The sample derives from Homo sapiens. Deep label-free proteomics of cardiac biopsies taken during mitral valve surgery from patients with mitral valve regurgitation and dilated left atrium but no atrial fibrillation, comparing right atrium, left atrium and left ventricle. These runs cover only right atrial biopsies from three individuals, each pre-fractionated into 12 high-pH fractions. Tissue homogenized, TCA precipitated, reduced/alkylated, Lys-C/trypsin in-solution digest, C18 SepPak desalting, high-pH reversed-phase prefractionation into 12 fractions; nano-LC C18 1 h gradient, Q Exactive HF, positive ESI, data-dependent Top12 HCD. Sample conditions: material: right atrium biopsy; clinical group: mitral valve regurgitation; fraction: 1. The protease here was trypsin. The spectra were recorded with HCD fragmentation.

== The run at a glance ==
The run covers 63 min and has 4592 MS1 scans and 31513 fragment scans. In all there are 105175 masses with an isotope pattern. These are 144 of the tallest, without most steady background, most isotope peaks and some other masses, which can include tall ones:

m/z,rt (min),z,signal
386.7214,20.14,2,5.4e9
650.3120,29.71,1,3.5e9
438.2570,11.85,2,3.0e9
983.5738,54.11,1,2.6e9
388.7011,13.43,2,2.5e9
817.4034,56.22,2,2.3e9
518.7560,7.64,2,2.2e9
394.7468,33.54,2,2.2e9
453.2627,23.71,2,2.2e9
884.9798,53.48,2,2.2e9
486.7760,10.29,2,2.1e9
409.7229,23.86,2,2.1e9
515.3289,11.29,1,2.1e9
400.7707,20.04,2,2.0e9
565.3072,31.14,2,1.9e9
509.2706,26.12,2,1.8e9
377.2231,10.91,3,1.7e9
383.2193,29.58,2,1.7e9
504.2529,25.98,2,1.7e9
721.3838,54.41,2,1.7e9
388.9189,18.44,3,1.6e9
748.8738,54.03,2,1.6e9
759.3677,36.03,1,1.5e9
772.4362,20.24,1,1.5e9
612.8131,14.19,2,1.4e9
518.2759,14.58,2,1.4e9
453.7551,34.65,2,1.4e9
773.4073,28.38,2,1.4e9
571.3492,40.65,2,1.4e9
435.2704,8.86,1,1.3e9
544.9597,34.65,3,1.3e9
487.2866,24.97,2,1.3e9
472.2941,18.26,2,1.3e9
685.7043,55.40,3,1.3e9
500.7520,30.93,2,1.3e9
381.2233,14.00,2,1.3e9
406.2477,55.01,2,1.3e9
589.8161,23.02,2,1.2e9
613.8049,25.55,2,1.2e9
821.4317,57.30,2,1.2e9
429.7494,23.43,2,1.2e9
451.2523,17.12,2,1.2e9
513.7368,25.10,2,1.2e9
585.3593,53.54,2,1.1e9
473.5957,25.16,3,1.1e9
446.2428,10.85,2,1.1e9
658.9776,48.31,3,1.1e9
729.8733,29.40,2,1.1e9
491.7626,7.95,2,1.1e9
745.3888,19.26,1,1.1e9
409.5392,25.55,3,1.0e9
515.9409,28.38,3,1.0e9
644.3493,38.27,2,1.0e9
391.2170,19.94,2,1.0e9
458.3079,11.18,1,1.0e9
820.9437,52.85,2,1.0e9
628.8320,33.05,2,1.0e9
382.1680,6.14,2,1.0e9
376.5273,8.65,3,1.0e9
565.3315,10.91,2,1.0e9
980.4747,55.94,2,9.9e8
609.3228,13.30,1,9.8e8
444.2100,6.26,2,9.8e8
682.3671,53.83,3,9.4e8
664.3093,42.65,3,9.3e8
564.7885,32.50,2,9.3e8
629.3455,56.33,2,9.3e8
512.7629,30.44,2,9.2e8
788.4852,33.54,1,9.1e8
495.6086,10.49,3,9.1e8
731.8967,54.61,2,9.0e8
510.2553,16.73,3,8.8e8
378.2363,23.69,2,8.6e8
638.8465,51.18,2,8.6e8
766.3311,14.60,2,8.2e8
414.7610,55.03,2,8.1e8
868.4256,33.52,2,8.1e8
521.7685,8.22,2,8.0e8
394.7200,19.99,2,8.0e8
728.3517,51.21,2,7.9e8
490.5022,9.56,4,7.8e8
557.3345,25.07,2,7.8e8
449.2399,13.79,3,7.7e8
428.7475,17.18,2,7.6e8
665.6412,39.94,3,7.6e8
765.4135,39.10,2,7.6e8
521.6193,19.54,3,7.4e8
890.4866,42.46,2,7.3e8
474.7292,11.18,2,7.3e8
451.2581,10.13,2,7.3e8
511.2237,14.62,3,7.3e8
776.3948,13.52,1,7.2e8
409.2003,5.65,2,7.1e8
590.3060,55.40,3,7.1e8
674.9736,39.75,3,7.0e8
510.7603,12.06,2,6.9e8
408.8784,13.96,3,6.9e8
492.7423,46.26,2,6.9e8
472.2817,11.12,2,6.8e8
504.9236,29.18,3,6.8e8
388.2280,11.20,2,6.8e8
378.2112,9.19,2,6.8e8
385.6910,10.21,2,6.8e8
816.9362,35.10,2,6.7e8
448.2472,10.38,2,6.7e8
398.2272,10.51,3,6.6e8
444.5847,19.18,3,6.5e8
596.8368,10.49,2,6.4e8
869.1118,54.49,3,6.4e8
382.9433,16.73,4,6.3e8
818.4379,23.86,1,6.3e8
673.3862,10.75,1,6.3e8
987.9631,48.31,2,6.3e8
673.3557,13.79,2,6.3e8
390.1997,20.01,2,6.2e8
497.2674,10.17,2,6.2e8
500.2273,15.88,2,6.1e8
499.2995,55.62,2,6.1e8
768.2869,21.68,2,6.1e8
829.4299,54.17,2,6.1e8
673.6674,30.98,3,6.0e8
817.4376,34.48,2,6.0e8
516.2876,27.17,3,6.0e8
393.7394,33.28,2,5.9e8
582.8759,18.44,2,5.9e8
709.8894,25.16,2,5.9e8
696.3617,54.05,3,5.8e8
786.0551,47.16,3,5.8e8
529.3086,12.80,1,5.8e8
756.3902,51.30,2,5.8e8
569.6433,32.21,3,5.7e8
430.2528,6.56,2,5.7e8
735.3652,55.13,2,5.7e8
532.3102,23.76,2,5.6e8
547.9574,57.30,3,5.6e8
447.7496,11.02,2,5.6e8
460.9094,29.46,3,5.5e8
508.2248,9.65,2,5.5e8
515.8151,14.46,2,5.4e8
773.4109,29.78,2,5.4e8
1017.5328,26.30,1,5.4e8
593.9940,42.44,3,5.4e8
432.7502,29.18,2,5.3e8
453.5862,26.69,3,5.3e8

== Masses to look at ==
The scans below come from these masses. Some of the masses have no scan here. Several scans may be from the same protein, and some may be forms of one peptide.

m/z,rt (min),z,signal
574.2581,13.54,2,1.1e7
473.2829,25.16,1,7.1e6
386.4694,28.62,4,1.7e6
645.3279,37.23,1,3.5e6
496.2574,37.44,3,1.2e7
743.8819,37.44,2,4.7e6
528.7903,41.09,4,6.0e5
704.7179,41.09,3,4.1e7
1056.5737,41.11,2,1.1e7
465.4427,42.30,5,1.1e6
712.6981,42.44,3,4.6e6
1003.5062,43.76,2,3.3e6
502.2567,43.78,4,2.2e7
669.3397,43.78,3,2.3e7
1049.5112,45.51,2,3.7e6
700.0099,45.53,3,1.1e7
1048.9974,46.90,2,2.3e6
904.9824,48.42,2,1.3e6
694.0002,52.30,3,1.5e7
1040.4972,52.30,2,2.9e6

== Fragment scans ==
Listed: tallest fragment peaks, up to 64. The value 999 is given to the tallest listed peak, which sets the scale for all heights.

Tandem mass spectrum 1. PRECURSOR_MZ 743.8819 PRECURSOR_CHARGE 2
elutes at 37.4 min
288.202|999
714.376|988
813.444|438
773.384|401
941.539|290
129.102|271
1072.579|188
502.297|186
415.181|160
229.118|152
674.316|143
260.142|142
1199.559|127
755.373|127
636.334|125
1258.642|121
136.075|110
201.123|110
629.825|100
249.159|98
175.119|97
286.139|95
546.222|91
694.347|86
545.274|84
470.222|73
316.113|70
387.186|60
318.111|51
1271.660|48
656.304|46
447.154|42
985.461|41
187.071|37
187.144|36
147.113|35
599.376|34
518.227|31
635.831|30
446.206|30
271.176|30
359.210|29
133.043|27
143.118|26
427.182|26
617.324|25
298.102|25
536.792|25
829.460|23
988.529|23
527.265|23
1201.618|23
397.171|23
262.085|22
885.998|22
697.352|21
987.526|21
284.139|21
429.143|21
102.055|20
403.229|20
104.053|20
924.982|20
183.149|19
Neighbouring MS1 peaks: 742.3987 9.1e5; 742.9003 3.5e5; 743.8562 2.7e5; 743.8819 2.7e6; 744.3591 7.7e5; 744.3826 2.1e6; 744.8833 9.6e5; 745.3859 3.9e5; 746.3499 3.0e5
Proposed peptide: VEGEMKVPDVDIR
Confidence in the match: 99%
Fragment ions:
y(2) 288.202
y(6) 714.376
y(7) 813.444
b(7) 773.384
y(8) 941.539
y(9) 1072.579
y(4) 502.297
b(4) 415.181
b(2) 229.118
b(6) 674.316
int(MK) 260.142
b(11) 1199.559
b(7)-H2O 755.373
y(11) 1258.642
a(2) 201.123
y(11)^2 629.825
y(1) 175.119
b(3) 286.139
b(5) 546.222
y(12)^2 694.347
int(EGE) 316.113
a(4) 387.186
int(GEM) 318.111
b(6)-H2O 656.304
int(EGEM) 447.154
b(9) 985.461
int(EG) 187.071
a(5) 518.227
int(GEMK) 446.206
y(2)-NH3 271.176
int(MKV) 359.210
int(PDVD) 427.182
y(5) 617.324
int(EGE-H2O) 298.102
y(9)^2 536.792
y(10) 1201.618
b(4)-H2O 397.171
y(6)-NH3 697.352
imm(E) 102.055
y(3) 403.229
imm(M) 104.053

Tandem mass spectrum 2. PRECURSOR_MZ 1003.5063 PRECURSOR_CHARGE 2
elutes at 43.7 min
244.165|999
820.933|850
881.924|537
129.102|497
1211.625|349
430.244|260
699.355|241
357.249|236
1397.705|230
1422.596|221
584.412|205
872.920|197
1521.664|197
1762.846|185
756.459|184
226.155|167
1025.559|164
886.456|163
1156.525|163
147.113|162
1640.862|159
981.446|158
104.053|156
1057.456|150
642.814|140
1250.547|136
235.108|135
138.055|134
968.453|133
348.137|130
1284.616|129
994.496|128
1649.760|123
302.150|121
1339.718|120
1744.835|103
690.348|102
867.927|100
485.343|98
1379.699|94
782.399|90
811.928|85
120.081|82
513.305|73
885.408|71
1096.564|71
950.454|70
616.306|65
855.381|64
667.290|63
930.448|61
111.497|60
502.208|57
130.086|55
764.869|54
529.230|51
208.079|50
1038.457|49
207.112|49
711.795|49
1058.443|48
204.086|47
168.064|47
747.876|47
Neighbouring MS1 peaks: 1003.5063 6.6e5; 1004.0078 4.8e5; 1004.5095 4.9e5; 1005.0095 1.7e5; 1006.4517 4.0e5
Proposed peptide: FSMPGFKGEGPDGDVKLPK
Confidence in the match: 99%
Fragment ions:
y(2) 244.165
y(16)^2 820.933
b(17)^2 881.924
y(1)-H2O 129.102
y(12) 1211.625
int(PGFK) 430.244
y(3) 357.249
b(14) 1422.596
y(5) 584.412
b(17)-H2O^2 872.920
b(15) 1521.664
b(17) 1762.846
y(7) 756.459
y(2)-H2O 226.155
y(10) 1025.559
y(17)^2 886.456
y(1) 147.113
y(16) 1640.862
b(9) 981.446
imm(M) 104.053
b(12) 1250.547
b(2) 235.108
b(3)-H2O 348.137
precursor-H2O^2 994.496
b(16) 1649.760
int(PGF) 302.150
y(13) 1339.718
b(17)-H2O 1744.835
y(4) 485.343
y(16)-H2O^2 811.928
imm(F) 120.081
int(PGFKGE) 616.306
b(6) 667.290
b(18)^2 930.448
b(5)-H2O 502.208
y(1)-NH3 130.086
a(2) 207.112
b(14)^2 711.795

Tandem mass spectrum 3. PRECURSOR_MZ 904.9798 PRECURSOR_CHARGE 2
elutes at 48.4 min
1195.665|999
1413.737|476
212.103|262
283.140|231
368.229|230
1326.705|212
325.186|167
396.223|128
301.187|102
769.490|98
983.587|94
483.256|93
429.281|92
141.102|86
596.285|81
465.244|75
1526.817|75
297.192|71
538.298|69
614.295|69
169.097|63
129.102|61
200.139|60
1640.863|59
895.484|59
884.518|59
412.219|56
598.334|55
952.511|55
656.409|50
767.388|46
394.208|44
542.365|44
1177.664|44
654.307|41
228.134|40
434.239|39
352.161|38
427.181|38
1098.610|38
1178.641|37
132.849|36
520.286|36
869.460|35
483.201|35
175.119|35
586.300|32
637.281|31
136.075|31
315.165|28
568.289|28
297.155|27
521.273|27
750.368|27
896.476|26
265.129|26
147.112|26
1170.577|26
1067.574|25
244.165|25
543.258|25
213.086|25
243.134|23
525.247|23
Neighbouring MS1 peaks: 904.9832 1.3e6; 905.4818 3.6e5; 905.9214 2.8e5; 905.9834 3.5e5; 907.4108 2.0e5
Proposed peptide: APNISMPDVDLNLKGPK
Confidence in the match: 99%
Fragment ions:
y(11) 1195.665
y(13) 1413.737
int(PN) 212.103
b(3) 283.140
a(4) 368.229
y(12) 1326.705
int(PNI) 325.186
b(4) 396.223
y(3) 301.187
y(7) 769.490
y(9) 983.587
b(5) 483.256
y(4) 429.281
a(2) 141.102
b(6)-H2O 596.285
b(5)-H2O 465.244
y(14) 1526.817
b(6) 614.295
b(2) 169.097
y(1)-H2O 129.102
int(NI-CO) 200.139
y(15) 1640.863
y(8) 884.518
int(PNIS) 412.219
y(11)^2 598.334
y(6) 656.409
y(5) 542.365
y(11)-H2O 1177.664
int(PDVDLN) 654.307
int(NI) 228.134
int(PDVD) 427.181
y(10) 1098.610
y(11)-NH3 1178.641
y(16)^2 869.460
a(6) 586.300
int(NIS) 315.165
int(NIS-H2O) 297.155
b(3)-H2O 265.129
y(1) 147.112
y(2) 244.165
int(PNISM) 543.258
int(PD) 213.086

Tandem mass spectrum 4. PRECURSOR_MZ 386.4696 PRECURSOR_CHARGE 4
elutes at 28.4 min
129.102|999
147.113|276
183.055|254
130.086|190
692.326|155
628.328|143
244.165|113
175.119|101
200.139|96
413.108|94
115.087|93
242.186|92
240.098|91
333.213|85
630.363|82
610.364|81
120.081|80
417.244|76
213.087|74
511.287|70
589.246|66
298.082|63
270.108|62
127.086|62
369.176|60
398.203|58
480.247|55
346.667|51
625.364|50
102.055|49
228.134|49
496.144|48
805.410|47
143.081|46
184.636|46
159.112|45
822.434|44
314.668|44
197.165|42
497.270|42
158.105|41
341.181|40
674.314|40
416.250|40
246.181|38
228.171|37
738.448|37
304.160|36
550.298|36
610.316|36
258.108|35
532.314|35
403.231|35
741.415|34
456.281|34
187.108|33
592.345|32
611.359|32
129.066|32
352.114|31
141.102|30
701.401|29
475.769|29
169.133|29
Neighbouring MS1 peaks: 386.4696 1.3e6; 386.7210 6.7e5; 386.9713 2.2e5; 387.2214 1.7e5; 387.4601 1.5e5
Proposed peptide: LKGPDVKLPDM[+15.9949]SVK
Confidence in the match: 99%
Fragment ions:
y(1)-H2O 129.102
y(1) 147.113
y(1)-NH3 130.086
y(6) 692.326
y(6)-CH4SO 628.328
b(2) 242.186
y(3) 333.213
b(5) 511.287
int(GPD) 270.108
int(GPDV) 369.176
int(KGPD) 398.203
y(4) 480.247
y(6)^2 346.667
y(7) 805.410
y(6)-CH4SO^2 314.668
y(3)-H2O^2 158.105
y(6)-H2O 674.314
y(4)-CH4SO 416.250
y(2) 246.181
y(2)-H2O 228.171
b(7) 738.448
b(10)^2 532.314
y(7)-CH4SO 741.415
int(DVKL) 456.281
b(6)-H2O 592.345
b(3)-H2O^2 141.102

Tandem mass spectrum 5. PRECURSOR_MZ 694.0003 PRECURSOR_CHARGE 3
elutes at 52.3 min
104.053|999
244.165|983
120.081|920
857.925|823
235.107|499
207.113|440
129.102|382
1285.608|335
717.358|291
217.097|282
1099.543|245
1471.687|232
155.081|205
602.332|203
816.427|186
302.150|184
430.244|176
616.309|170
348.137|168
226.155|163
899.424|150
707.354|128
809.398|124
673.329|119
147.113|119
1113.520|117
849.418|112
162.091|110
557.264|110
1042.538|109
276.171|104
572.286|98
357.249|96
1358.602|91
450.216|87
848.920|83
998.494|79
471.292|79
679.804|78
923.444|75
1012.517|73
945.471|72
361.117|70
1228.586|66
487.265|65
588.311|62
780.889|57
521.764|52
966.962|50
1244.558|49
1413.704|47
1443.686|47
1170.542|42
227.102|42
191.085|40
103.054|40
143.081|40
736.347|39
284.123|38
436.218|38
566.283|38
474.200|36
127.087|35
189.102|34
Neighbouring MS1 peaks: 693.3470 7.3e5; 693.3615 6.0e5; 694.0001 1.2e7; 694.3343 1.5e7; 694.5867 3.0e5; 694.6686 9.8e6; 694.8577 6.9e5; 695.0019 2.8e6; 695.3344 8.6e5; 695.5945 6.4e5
Proposed peptide: FSMPGFKGEGPEVDMNLPK
Confidence in the match: 99%
Fragment ions:
imm(M) 104.053
y(2) 244.165
imm(F) 120.081
y(16)^2 857.925
b(2) 235.107
a(2) 207.113
y(1)-H2O 129.102
y(12) 1285.608
y(6) 717.358
b(2)-H2O 217.097
y(10) 1099.543
int(PG) 155.081
y(5) 602.332
y(7) 816.427
int(PGF) 302.150
int(PGFK) 430.244
int(PGFKGE) 616.309
b(3)-H2O 348.137
y(2)-H2O 226.155
y(13)^2 707.354
y(15)^2 809.398
y(1) 147.113
y(16)-NH3^2 849.418
int(FK) 276.171
y(16)^3 572.286
y(3) 357.249
y(16)-H2O^2 848.920
y(4) 471.292
y(17)^2 923.444
y(8) 945.471
int(DMN) 361.117
y(11) 1228.586
int(PGFKG) 487.265
y(14)^2 780.889
y(9)^2 521.764
y(18)^2 966.962
y(13) 1413.704
int(PE) 227.102
int(EGP) 284.123
int(DMNL) 474.200
int(PG-CO) 127.087

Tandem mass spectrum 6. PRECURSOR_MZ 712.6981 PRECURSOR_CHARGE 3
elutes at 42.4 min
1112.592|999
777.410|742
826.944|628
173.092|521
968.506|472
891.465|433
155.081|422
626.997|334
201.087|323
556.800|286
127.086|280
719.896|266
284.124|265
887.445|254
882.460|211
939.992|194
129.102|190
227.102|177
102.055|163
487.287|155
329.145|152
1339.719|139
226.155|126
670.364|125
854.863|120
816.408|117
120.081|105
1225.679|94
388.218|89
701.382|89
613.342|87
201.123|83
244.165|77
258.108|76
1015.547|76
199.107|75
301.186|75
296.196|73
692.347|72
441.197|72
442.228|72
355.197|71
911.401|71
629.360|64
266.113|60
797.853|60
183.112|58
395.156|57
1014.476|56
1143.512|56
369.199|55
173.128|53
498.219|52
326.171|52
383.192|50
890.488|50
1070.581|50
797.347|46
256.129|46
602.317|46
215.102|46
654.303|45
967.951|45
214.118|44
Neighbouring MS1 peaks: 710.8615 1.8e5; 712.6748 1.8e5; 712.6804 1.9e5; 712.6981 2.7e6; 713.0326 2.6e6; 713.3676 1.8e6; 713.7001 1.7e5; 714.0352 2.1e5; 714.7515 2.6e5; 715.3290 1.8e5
Proposed peptide: AEGPEVDVNLPKADVDVSGPK
Confidence in the match: 99%
Fragment ions:
y(11) 1112.592
y(15)^2 777.410
y(16)^2 826.944
a(2) 173.092
y(19)^2 968.506
y(17)^2 891.465
int(GP) 155.081
y(18)^3 626.997
b(2) 201.087
y(11)^2 556.800
int(GP-CO) 127.086
y(14)^2 719.896
int(EGP) 284.124
y(9) 887.445
y(17)-H2O^2 882.460
y(18)^2 939.992
y(1)-H2O 129.102
int(PE) 227.102
imm(E) 102.055
y(5) 487.287
int(DVN) 329.145
y(13) 1339.719
y(2)-H2O 226.155
y(13)^2 670.364
y(8) 816.408
y(12) 1225.679
y(4) 388.218
y(7) 701.382
y(12)^2 613.342
y(2) 244.165
b(3) 258.108
y(10) 1015.547
int(PE-CO) 199.107
y(3) 301.186
int(PEVD) 441.197
int(DVNL) 442.228
b(9) 911.401
int(EGP-H2O) 266.113
int(PEV) 326.171
int(GPEV) 383.192
y(6) 602.317
int(VD) 215.102
int(VN) 214.118

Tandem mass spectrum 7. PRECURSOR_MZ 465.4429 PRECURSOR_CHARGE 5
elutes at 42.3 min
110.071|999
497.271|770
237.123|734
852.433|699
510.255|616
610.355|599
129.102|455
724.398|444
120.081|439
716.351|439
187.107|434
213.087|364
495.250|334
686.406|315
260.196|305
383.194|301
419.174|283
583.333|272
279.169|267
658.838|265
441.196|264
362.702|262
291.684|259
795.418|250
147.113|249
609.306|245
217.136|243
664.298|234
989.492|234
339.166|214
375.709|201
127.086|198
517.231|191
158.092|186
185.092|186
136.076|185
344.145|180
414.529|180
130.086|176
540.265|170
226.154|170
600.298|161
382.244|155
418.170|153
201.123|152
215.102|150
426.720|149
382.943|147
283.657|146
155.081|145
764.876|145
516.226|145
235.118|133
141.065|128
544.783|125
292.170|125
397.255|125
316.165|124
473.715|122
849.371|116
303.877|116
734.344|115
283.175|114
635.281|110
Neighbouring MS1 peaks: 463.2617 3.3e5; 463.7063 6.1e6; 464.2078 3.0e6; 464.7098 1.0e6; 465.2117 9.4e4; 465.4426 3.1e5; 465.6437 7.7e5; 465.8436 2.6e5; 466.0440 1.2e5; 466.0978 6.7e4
Proposed peptide: GPKVDINAPDVEVHGPDWHLK
Confidence in the match: 99%
Fragment ions:
imm(H) 110.071
b(5) 497.271
y(7) 852.433
b(6) 610.355
y(1)-H2O 129.102
b(7) 724.398
y(12)^2 716.351
int(VD-CO) 187.107
int(PD) 213.087
y(8)^2 495.250
y(2) 260.196
int(APDV) 383.194
y(4) 583.333
y(11)^2 658.838
int(PDVE) 441.196
b(7)^2 362.702
y(6) 795.418
y(1) 147.113
y(10)^2 609.306
y(8) 989.492
a(2) 127.086
int(PD-CO) 185.092
int(DVE) 344.145
y(1)-NH3 130.086
int(PDVEV) 540.265
int(PK) 226.154
y(10)-H2O^2 600.298
b(4) 382.244
int(VD) 215.102
y(7)^2 426.720
y(4)-NH3^2 283.657
b(2) 155.081
y(9)^2 544.783
y(4)^2 292.170
y(3) 397.255
b(3) 283.175

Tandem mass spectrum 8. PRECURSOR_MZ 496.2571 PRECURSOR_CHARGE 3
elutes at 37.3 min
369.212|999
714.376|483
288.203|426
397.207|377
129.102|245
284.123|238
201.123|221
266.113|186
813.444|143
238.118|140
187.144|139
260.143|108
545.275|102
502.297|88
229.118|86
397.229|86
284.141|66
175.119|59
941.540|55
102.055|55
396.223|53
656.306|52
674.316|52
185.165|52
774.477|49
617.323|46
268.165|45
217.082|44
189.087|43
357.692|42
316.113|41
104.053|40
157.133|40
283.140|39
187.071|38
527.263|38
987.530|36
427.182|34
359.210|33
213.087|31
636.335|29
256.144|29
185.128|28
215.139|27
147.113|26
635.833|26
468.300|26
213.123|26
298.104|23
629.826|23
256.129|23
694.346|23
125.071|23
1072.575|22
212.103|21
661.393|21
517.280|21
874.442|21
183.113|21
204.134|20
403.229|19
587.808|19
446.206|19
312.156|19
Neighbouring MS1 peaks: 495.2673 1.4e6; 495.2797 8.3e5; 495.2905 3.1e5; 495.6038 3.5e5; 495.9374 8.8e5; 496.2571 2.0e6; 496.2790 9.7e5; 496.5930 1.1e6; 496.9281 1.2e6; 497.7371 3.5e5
The same neutral mass as scan 1, in a different charge state and at about the same time. The peaks in common include scan 1's y(4), y(5), y(6), y(7), y(8), y(9), y(11)^2 and y(12)^2.
Proposed peptide: VEGEMKVPDVDIR
Confidence in the match: 99%
Fragment ions:
y(6) 714.376
y(2) 288.203
a(2) 201.123
y(7) 813.444
y(4) 502.297
b(2) 229.118
y(1) 175.119
y(8) 941.540
imm(E) 102.055
b(6)-H2O 656.306
b(6) 674.316
y(5) 617.323
y(6)^2 357.692
int(EGE) 316.113
imm(M) 104.053
int(PDVD) 427.182
int(MKV) 359.210
int(EGE-H2O) 298.104
y(11)^2 629.826
y(12)^2 694.346
y(9) 1072.575
y(3) 403.229
int(GEMK) 446.206
int(VPD) 312.156

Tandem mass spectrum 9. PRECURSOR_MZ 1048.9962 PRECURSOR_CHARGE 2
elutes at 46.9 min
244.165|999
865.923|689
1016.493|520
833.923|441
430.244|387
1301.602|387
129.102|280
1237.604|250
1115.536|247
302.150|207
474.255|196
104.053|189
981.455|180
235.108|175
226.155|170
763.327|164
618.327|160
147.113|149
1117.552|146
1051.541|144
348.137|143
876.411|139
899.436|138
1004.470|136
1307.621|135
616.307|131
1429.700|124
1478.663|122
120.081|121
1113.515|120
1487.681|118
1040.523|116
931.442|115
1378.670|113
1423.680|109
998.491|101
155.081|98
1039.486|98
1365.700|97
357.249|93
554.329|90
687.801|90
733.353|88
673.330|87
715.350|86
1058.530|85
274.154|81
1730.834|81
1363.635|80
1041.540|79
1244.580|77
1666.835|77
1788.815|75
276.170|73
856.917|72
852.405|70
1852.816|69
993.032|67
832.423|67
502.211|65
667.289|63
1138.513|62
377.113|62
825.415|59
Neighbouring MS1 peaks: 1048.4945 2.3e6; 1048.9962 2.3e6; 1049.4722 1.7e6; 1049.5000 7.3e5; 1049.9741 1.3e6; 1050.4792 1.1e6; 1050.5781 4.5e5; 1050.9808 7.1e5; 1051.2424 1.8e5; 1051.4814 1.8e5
Proposed peptide: FSMPGFKGEGPEVDM[+15.9949]NLPK via the M+1 peak
Confidence in the match: 99%
Fragment ions:
y(2) 244.165
y(16)^2 865.923
precursor-CH4SO^2 1016.493
y(16)-CH4SO^2 833.923
int(PGFK) 430.244
y(12) 1301.602
y(1)-H2O 129.102
y(12)-CH4SO 1237.604
y(10) 1115.536
int(PGF) 302.150
imm(M) 104.053
b(9) 981.455
b(2) 235.108
y(2)-H2O 226.155
y(5) 618.327
y(1) 147.113
y(10)-CH4SO 1051.541
b(3)-H2O 348.137
int(PGFKGE) 616.307
y(13) 1429.700
b(14) 1478.663
imm(F) 120.081
y(17)^2 931.442
int(PG) 155.081
precursor-H2O^2 1039.486
y(13)-CH4SO 1365.700
y(3) 357.249
y(5)-CH4SO 554.329
y(6) 733.353
y(13)^2 715.350
y(16) 1730.834
b(13) 1363.635
y(11) 1244.580
y(16)-CH4SO 1666.835
b(17)-CH4SO 1788.815
int(FK) 276.170
y(16)-H2O^2 856.917
b(8) 852.405
b(17) 1852.816
y(7) 832.423
b(5)-H2O 502.211
b(6) 667.289
int(DM[+15.9949]N) 377.113

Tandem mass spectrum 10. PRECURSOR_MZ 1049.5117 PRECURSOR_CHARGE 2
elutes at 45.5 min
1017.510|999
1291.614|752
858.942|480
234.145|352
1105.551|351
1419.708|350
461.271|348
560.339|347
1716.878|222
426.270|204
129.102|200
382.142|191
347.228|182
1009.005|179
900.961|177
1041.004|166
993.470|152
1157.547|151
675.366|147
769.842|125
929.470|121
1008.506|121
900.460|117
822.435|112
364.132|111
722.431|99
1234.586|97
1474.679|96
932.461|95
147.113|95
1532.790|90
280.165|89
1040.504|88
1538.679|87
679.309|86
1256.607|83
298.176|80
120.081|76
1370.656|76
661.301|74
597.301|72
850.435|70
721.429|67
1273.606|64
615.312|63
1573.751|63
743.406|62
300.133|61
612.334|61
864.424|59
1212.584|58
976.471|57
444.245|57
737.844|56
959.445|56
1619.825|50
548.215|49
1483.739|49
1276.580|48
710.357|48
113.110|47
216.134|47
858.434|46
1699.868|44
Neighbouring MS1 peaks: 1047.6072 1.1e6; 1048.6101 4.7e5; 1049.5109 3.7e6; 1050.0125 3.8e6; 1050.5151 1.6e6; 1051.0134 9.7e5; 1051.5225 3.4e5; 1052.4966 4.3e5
Proposed peptide: FSM[+15.9949]PSLKGEGPEFDVNLSK
Confidence in the match: 98%
Fragment ions:
precursor-CH4SO^2 1017.510
y(12) 1291.614
y(16)^2 858.942
y(2) 234.145
y(10) 1105.551
y(13) 1419.708
y(4) 461.271
y(5) 560.339
y(16) 1716.878
int(PSLK) 426.270
y(1)-H2O 129.102
b(3) 382.142
y(3) 347.228
y(17)-CH4SO^2+i 900.961
precursor-NH3^2 1041.004
b(9) 993.470
y(6) 675.366
b(14)^2 769.842
b(9)-CH4SO 929.470
y(17)-CH4SO^2 900.460
y(7) 822.435
b(3)-H2O 364.132
y(11) 1234.586
b(14)-CH4SO 1474.679
y(17)^2 932.461
y(1) 147.113
y(14) 1532.790
int(PSL-H2O) 280.165
precursor-H2O^2 1040.504
b(14) 1538.679
b(6) 679.309
int(PSL) 298.176
imm(F) 120.081
b(6)-H2O 661.301
y(16)-NH3^2 850.435
y(12)-H2O 1273.606
b(6)-CH4SO 615.312
b(15)-CH4SO 1573.751
b(7)-CH4SO 743.406
int(PSLKGE) 612.334
b(8) 864.424
b(12)-CH4SO 1212.584
y(4)-NH3 444.245
y(15) 1619.825
b(5)-H2O 548.215
b(12) 1276.580
y(13)^2 710.357
y(2)-H2O 216.134

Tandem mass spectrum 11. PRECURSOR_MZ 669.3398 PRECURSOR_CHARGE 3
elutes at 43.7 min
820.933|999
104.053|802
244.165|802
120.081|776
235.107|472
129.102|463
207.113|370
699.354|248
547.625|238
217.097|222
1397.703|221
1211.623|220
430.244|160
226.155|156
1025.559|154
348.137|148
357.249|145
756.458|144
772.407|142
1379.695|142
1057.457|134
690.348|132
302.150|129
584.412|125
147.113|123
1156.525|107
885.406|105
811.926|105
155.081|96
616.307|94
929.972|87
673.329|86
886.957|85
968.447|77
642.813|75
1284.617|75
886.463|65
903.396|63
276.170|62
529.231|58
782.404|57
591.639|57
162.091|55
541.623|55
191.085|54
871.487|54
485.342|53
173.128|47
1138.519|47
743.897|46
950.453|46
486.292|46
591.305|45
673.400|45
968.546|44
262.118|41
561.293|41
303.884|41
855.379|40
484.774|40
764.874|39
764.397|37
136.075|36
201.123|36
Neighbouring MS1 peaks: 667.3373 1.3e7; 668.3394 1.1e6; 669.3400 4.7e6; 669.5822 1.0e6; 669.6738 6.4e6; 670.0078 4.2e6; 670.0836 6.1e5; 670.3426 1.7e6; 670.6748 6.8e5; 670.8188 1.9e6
Same neutral mass as scan 2, in a different charge state and at about the same time. Recurring here: that scan's y(2), y(3), y(4), y(5), y(7), y(10), y(12) and y(16)^2.
Proposed peptide: FSMPGFKGEGPDGDVKLPK
Confidence in the match: 99%
Fragment ions:
y(16)^2 820.933
imm(M) 104.053
y(2) 244.165
imm(F) 120.081
b(2) 235.107
y(1)-H2O 129.102
a(2) 207.113
y(16)^3 547.625
b(2)-H2O 217.097
y(12) 1211.623
int(PGFK) 430.244
y(2)-H2O 226.155
y(10) 1025.559
b(3)-H2O 348.137
y(3) 357.249
y(7) 756.458
y(15)^2 772.407
int(PGF) 302.150
y(5) 584.412
y(1) 147.113
y(16)-H2O^2 811.926
int(PG) 155.081
int(PGFKGE) 616.307
y(18)^2 929.972
int(FK) 276.170
y(17)^3+i 591.639
y(8) 871.487
y(4) 485.342
y(14)^2 743.897
y(17)^3 591.305
y(9) 968.546
y(9)^2 484.774

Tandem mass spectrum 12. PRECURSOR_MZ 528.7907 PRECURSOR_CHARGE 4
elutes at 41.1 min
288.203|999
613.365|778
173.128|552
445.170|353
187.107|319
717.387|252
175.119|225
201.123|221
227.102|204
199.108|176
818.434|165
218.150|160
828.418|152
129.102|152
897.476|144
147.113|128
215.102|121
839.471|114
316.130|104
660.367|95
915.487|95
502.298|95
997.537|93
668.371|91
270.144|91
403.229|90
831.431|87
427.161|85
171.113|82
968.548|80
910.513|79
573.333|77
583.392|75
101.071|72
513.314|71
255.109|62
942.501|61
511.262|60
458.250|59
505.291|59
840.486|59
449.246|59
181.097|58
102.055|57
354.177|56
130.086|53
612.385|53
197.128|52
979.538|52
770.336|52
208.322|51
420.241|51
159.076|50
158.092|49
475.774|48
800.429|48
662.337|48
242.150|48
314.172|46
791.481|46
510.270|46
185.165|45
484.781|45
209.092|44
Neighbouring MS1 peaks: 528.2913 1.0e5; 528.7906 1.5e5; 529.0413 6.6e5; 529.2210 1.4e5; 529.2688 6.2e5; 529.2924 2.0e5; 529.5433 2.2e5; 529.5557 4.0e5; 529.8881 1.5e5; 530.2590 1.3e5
Proposed peptide: TVIRLPSGSGAASPTGSAVDIR
Confidence in the match: 99%
Fragment ions:
y(2) 288.203
a(2) 173.128
int(VD-CO) 187.107
y(7) 717.387
y(1) 175.119
b(2) 201.123
int(PT) 199.108
y(8) 818.434
y(9)-H2O 897.476
int(VD) 215.102
y(6) 660.367
y(9) 915.487
y(4) 502.298
y(21)-NH3^2 997.537
y(3) 403.229
int(AV) 171.113
b(10) 968.548
y(5) 573.333
b(5) 583.392
y(9)^2 458.250
y(9)-H2O^2 449.246
int(PT-H2O) 181.097
int(AS) 159.076
y(1)-NH3 158.092
b(10)-H2O^2 475.774
y(8)-H2O 800.429
b(10)^2 484.781

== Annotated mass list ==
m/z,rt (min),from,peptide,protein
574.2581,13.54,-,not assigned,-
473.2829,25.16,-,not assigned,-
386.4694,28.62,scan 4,LKGPDVKLPDM[+15.9949]SVK,AHNAK
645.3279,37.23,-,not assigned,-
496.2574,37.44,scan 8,VEGEMKVPDVDIR,AHNAK
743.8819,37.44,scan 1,VEGEMKVPDVDIR,AHNAK
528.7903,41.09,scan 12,TVIRLPSGSGAASPTGSAVDIR,AHNAK
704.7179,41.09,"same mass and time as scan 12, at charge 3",TVIRLPSGSGAASPTGSAVDIR,AHNAK
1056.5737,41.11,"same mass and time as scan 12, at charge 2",TVIRLPSGSGAASPTGSAVDIR,AHNAK
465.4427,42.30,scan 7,GPKVDINAPDVEVHGPDWHLK,AHNAK
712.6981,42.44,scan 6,AEGPEVDVNLPKADVDVSGPK,AHNAK
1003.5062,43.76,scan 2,FSMPGFKGEGPDGDVKLPK,AHNAK
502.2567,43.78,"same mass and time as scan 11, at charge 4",FSMPGFKGEGPDGDVKLPK,AHNAK
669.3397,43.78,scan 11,FSMPGFKGEGPDGDVKLPK,AHNAK
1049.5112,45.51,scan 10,FSM[+15.9949]PSLKGEGPEFDVNLSK,AHNAK
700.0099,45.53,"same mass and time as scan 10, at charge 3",FSM[+15.9949]PSLKGEGPEFDVNLSK,AHNAK
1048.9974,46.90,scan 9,FSMPGFKGEGPEVDM[+15.9949]NLPK via the M+1 peak,AHNAK
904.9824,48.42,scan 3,APNISMPDVDLNLKGPK,AHNAK
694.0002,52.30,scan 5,FSMPGFKGEGPEVDMNLPK,AHNAK
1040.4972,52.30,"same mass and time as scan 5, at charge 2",FSMPGFKGEGPEVDMNLPK,AHNAK

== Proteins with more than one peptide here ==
- Scans 1, 2, 3, 4, 5, 6, 7, 8, 9, 10, 11 and 12: 9 peptides of Neuroblast differentiation-associated protein AHNAK (AHNAK, Q09666). These scans cover residues 204-225, 680-693, 1006-1024, 1489-1509, 1518-1536, 2209-2221, 2450-2466, 2646-2664 and 2909-2929 of its 5890 residues.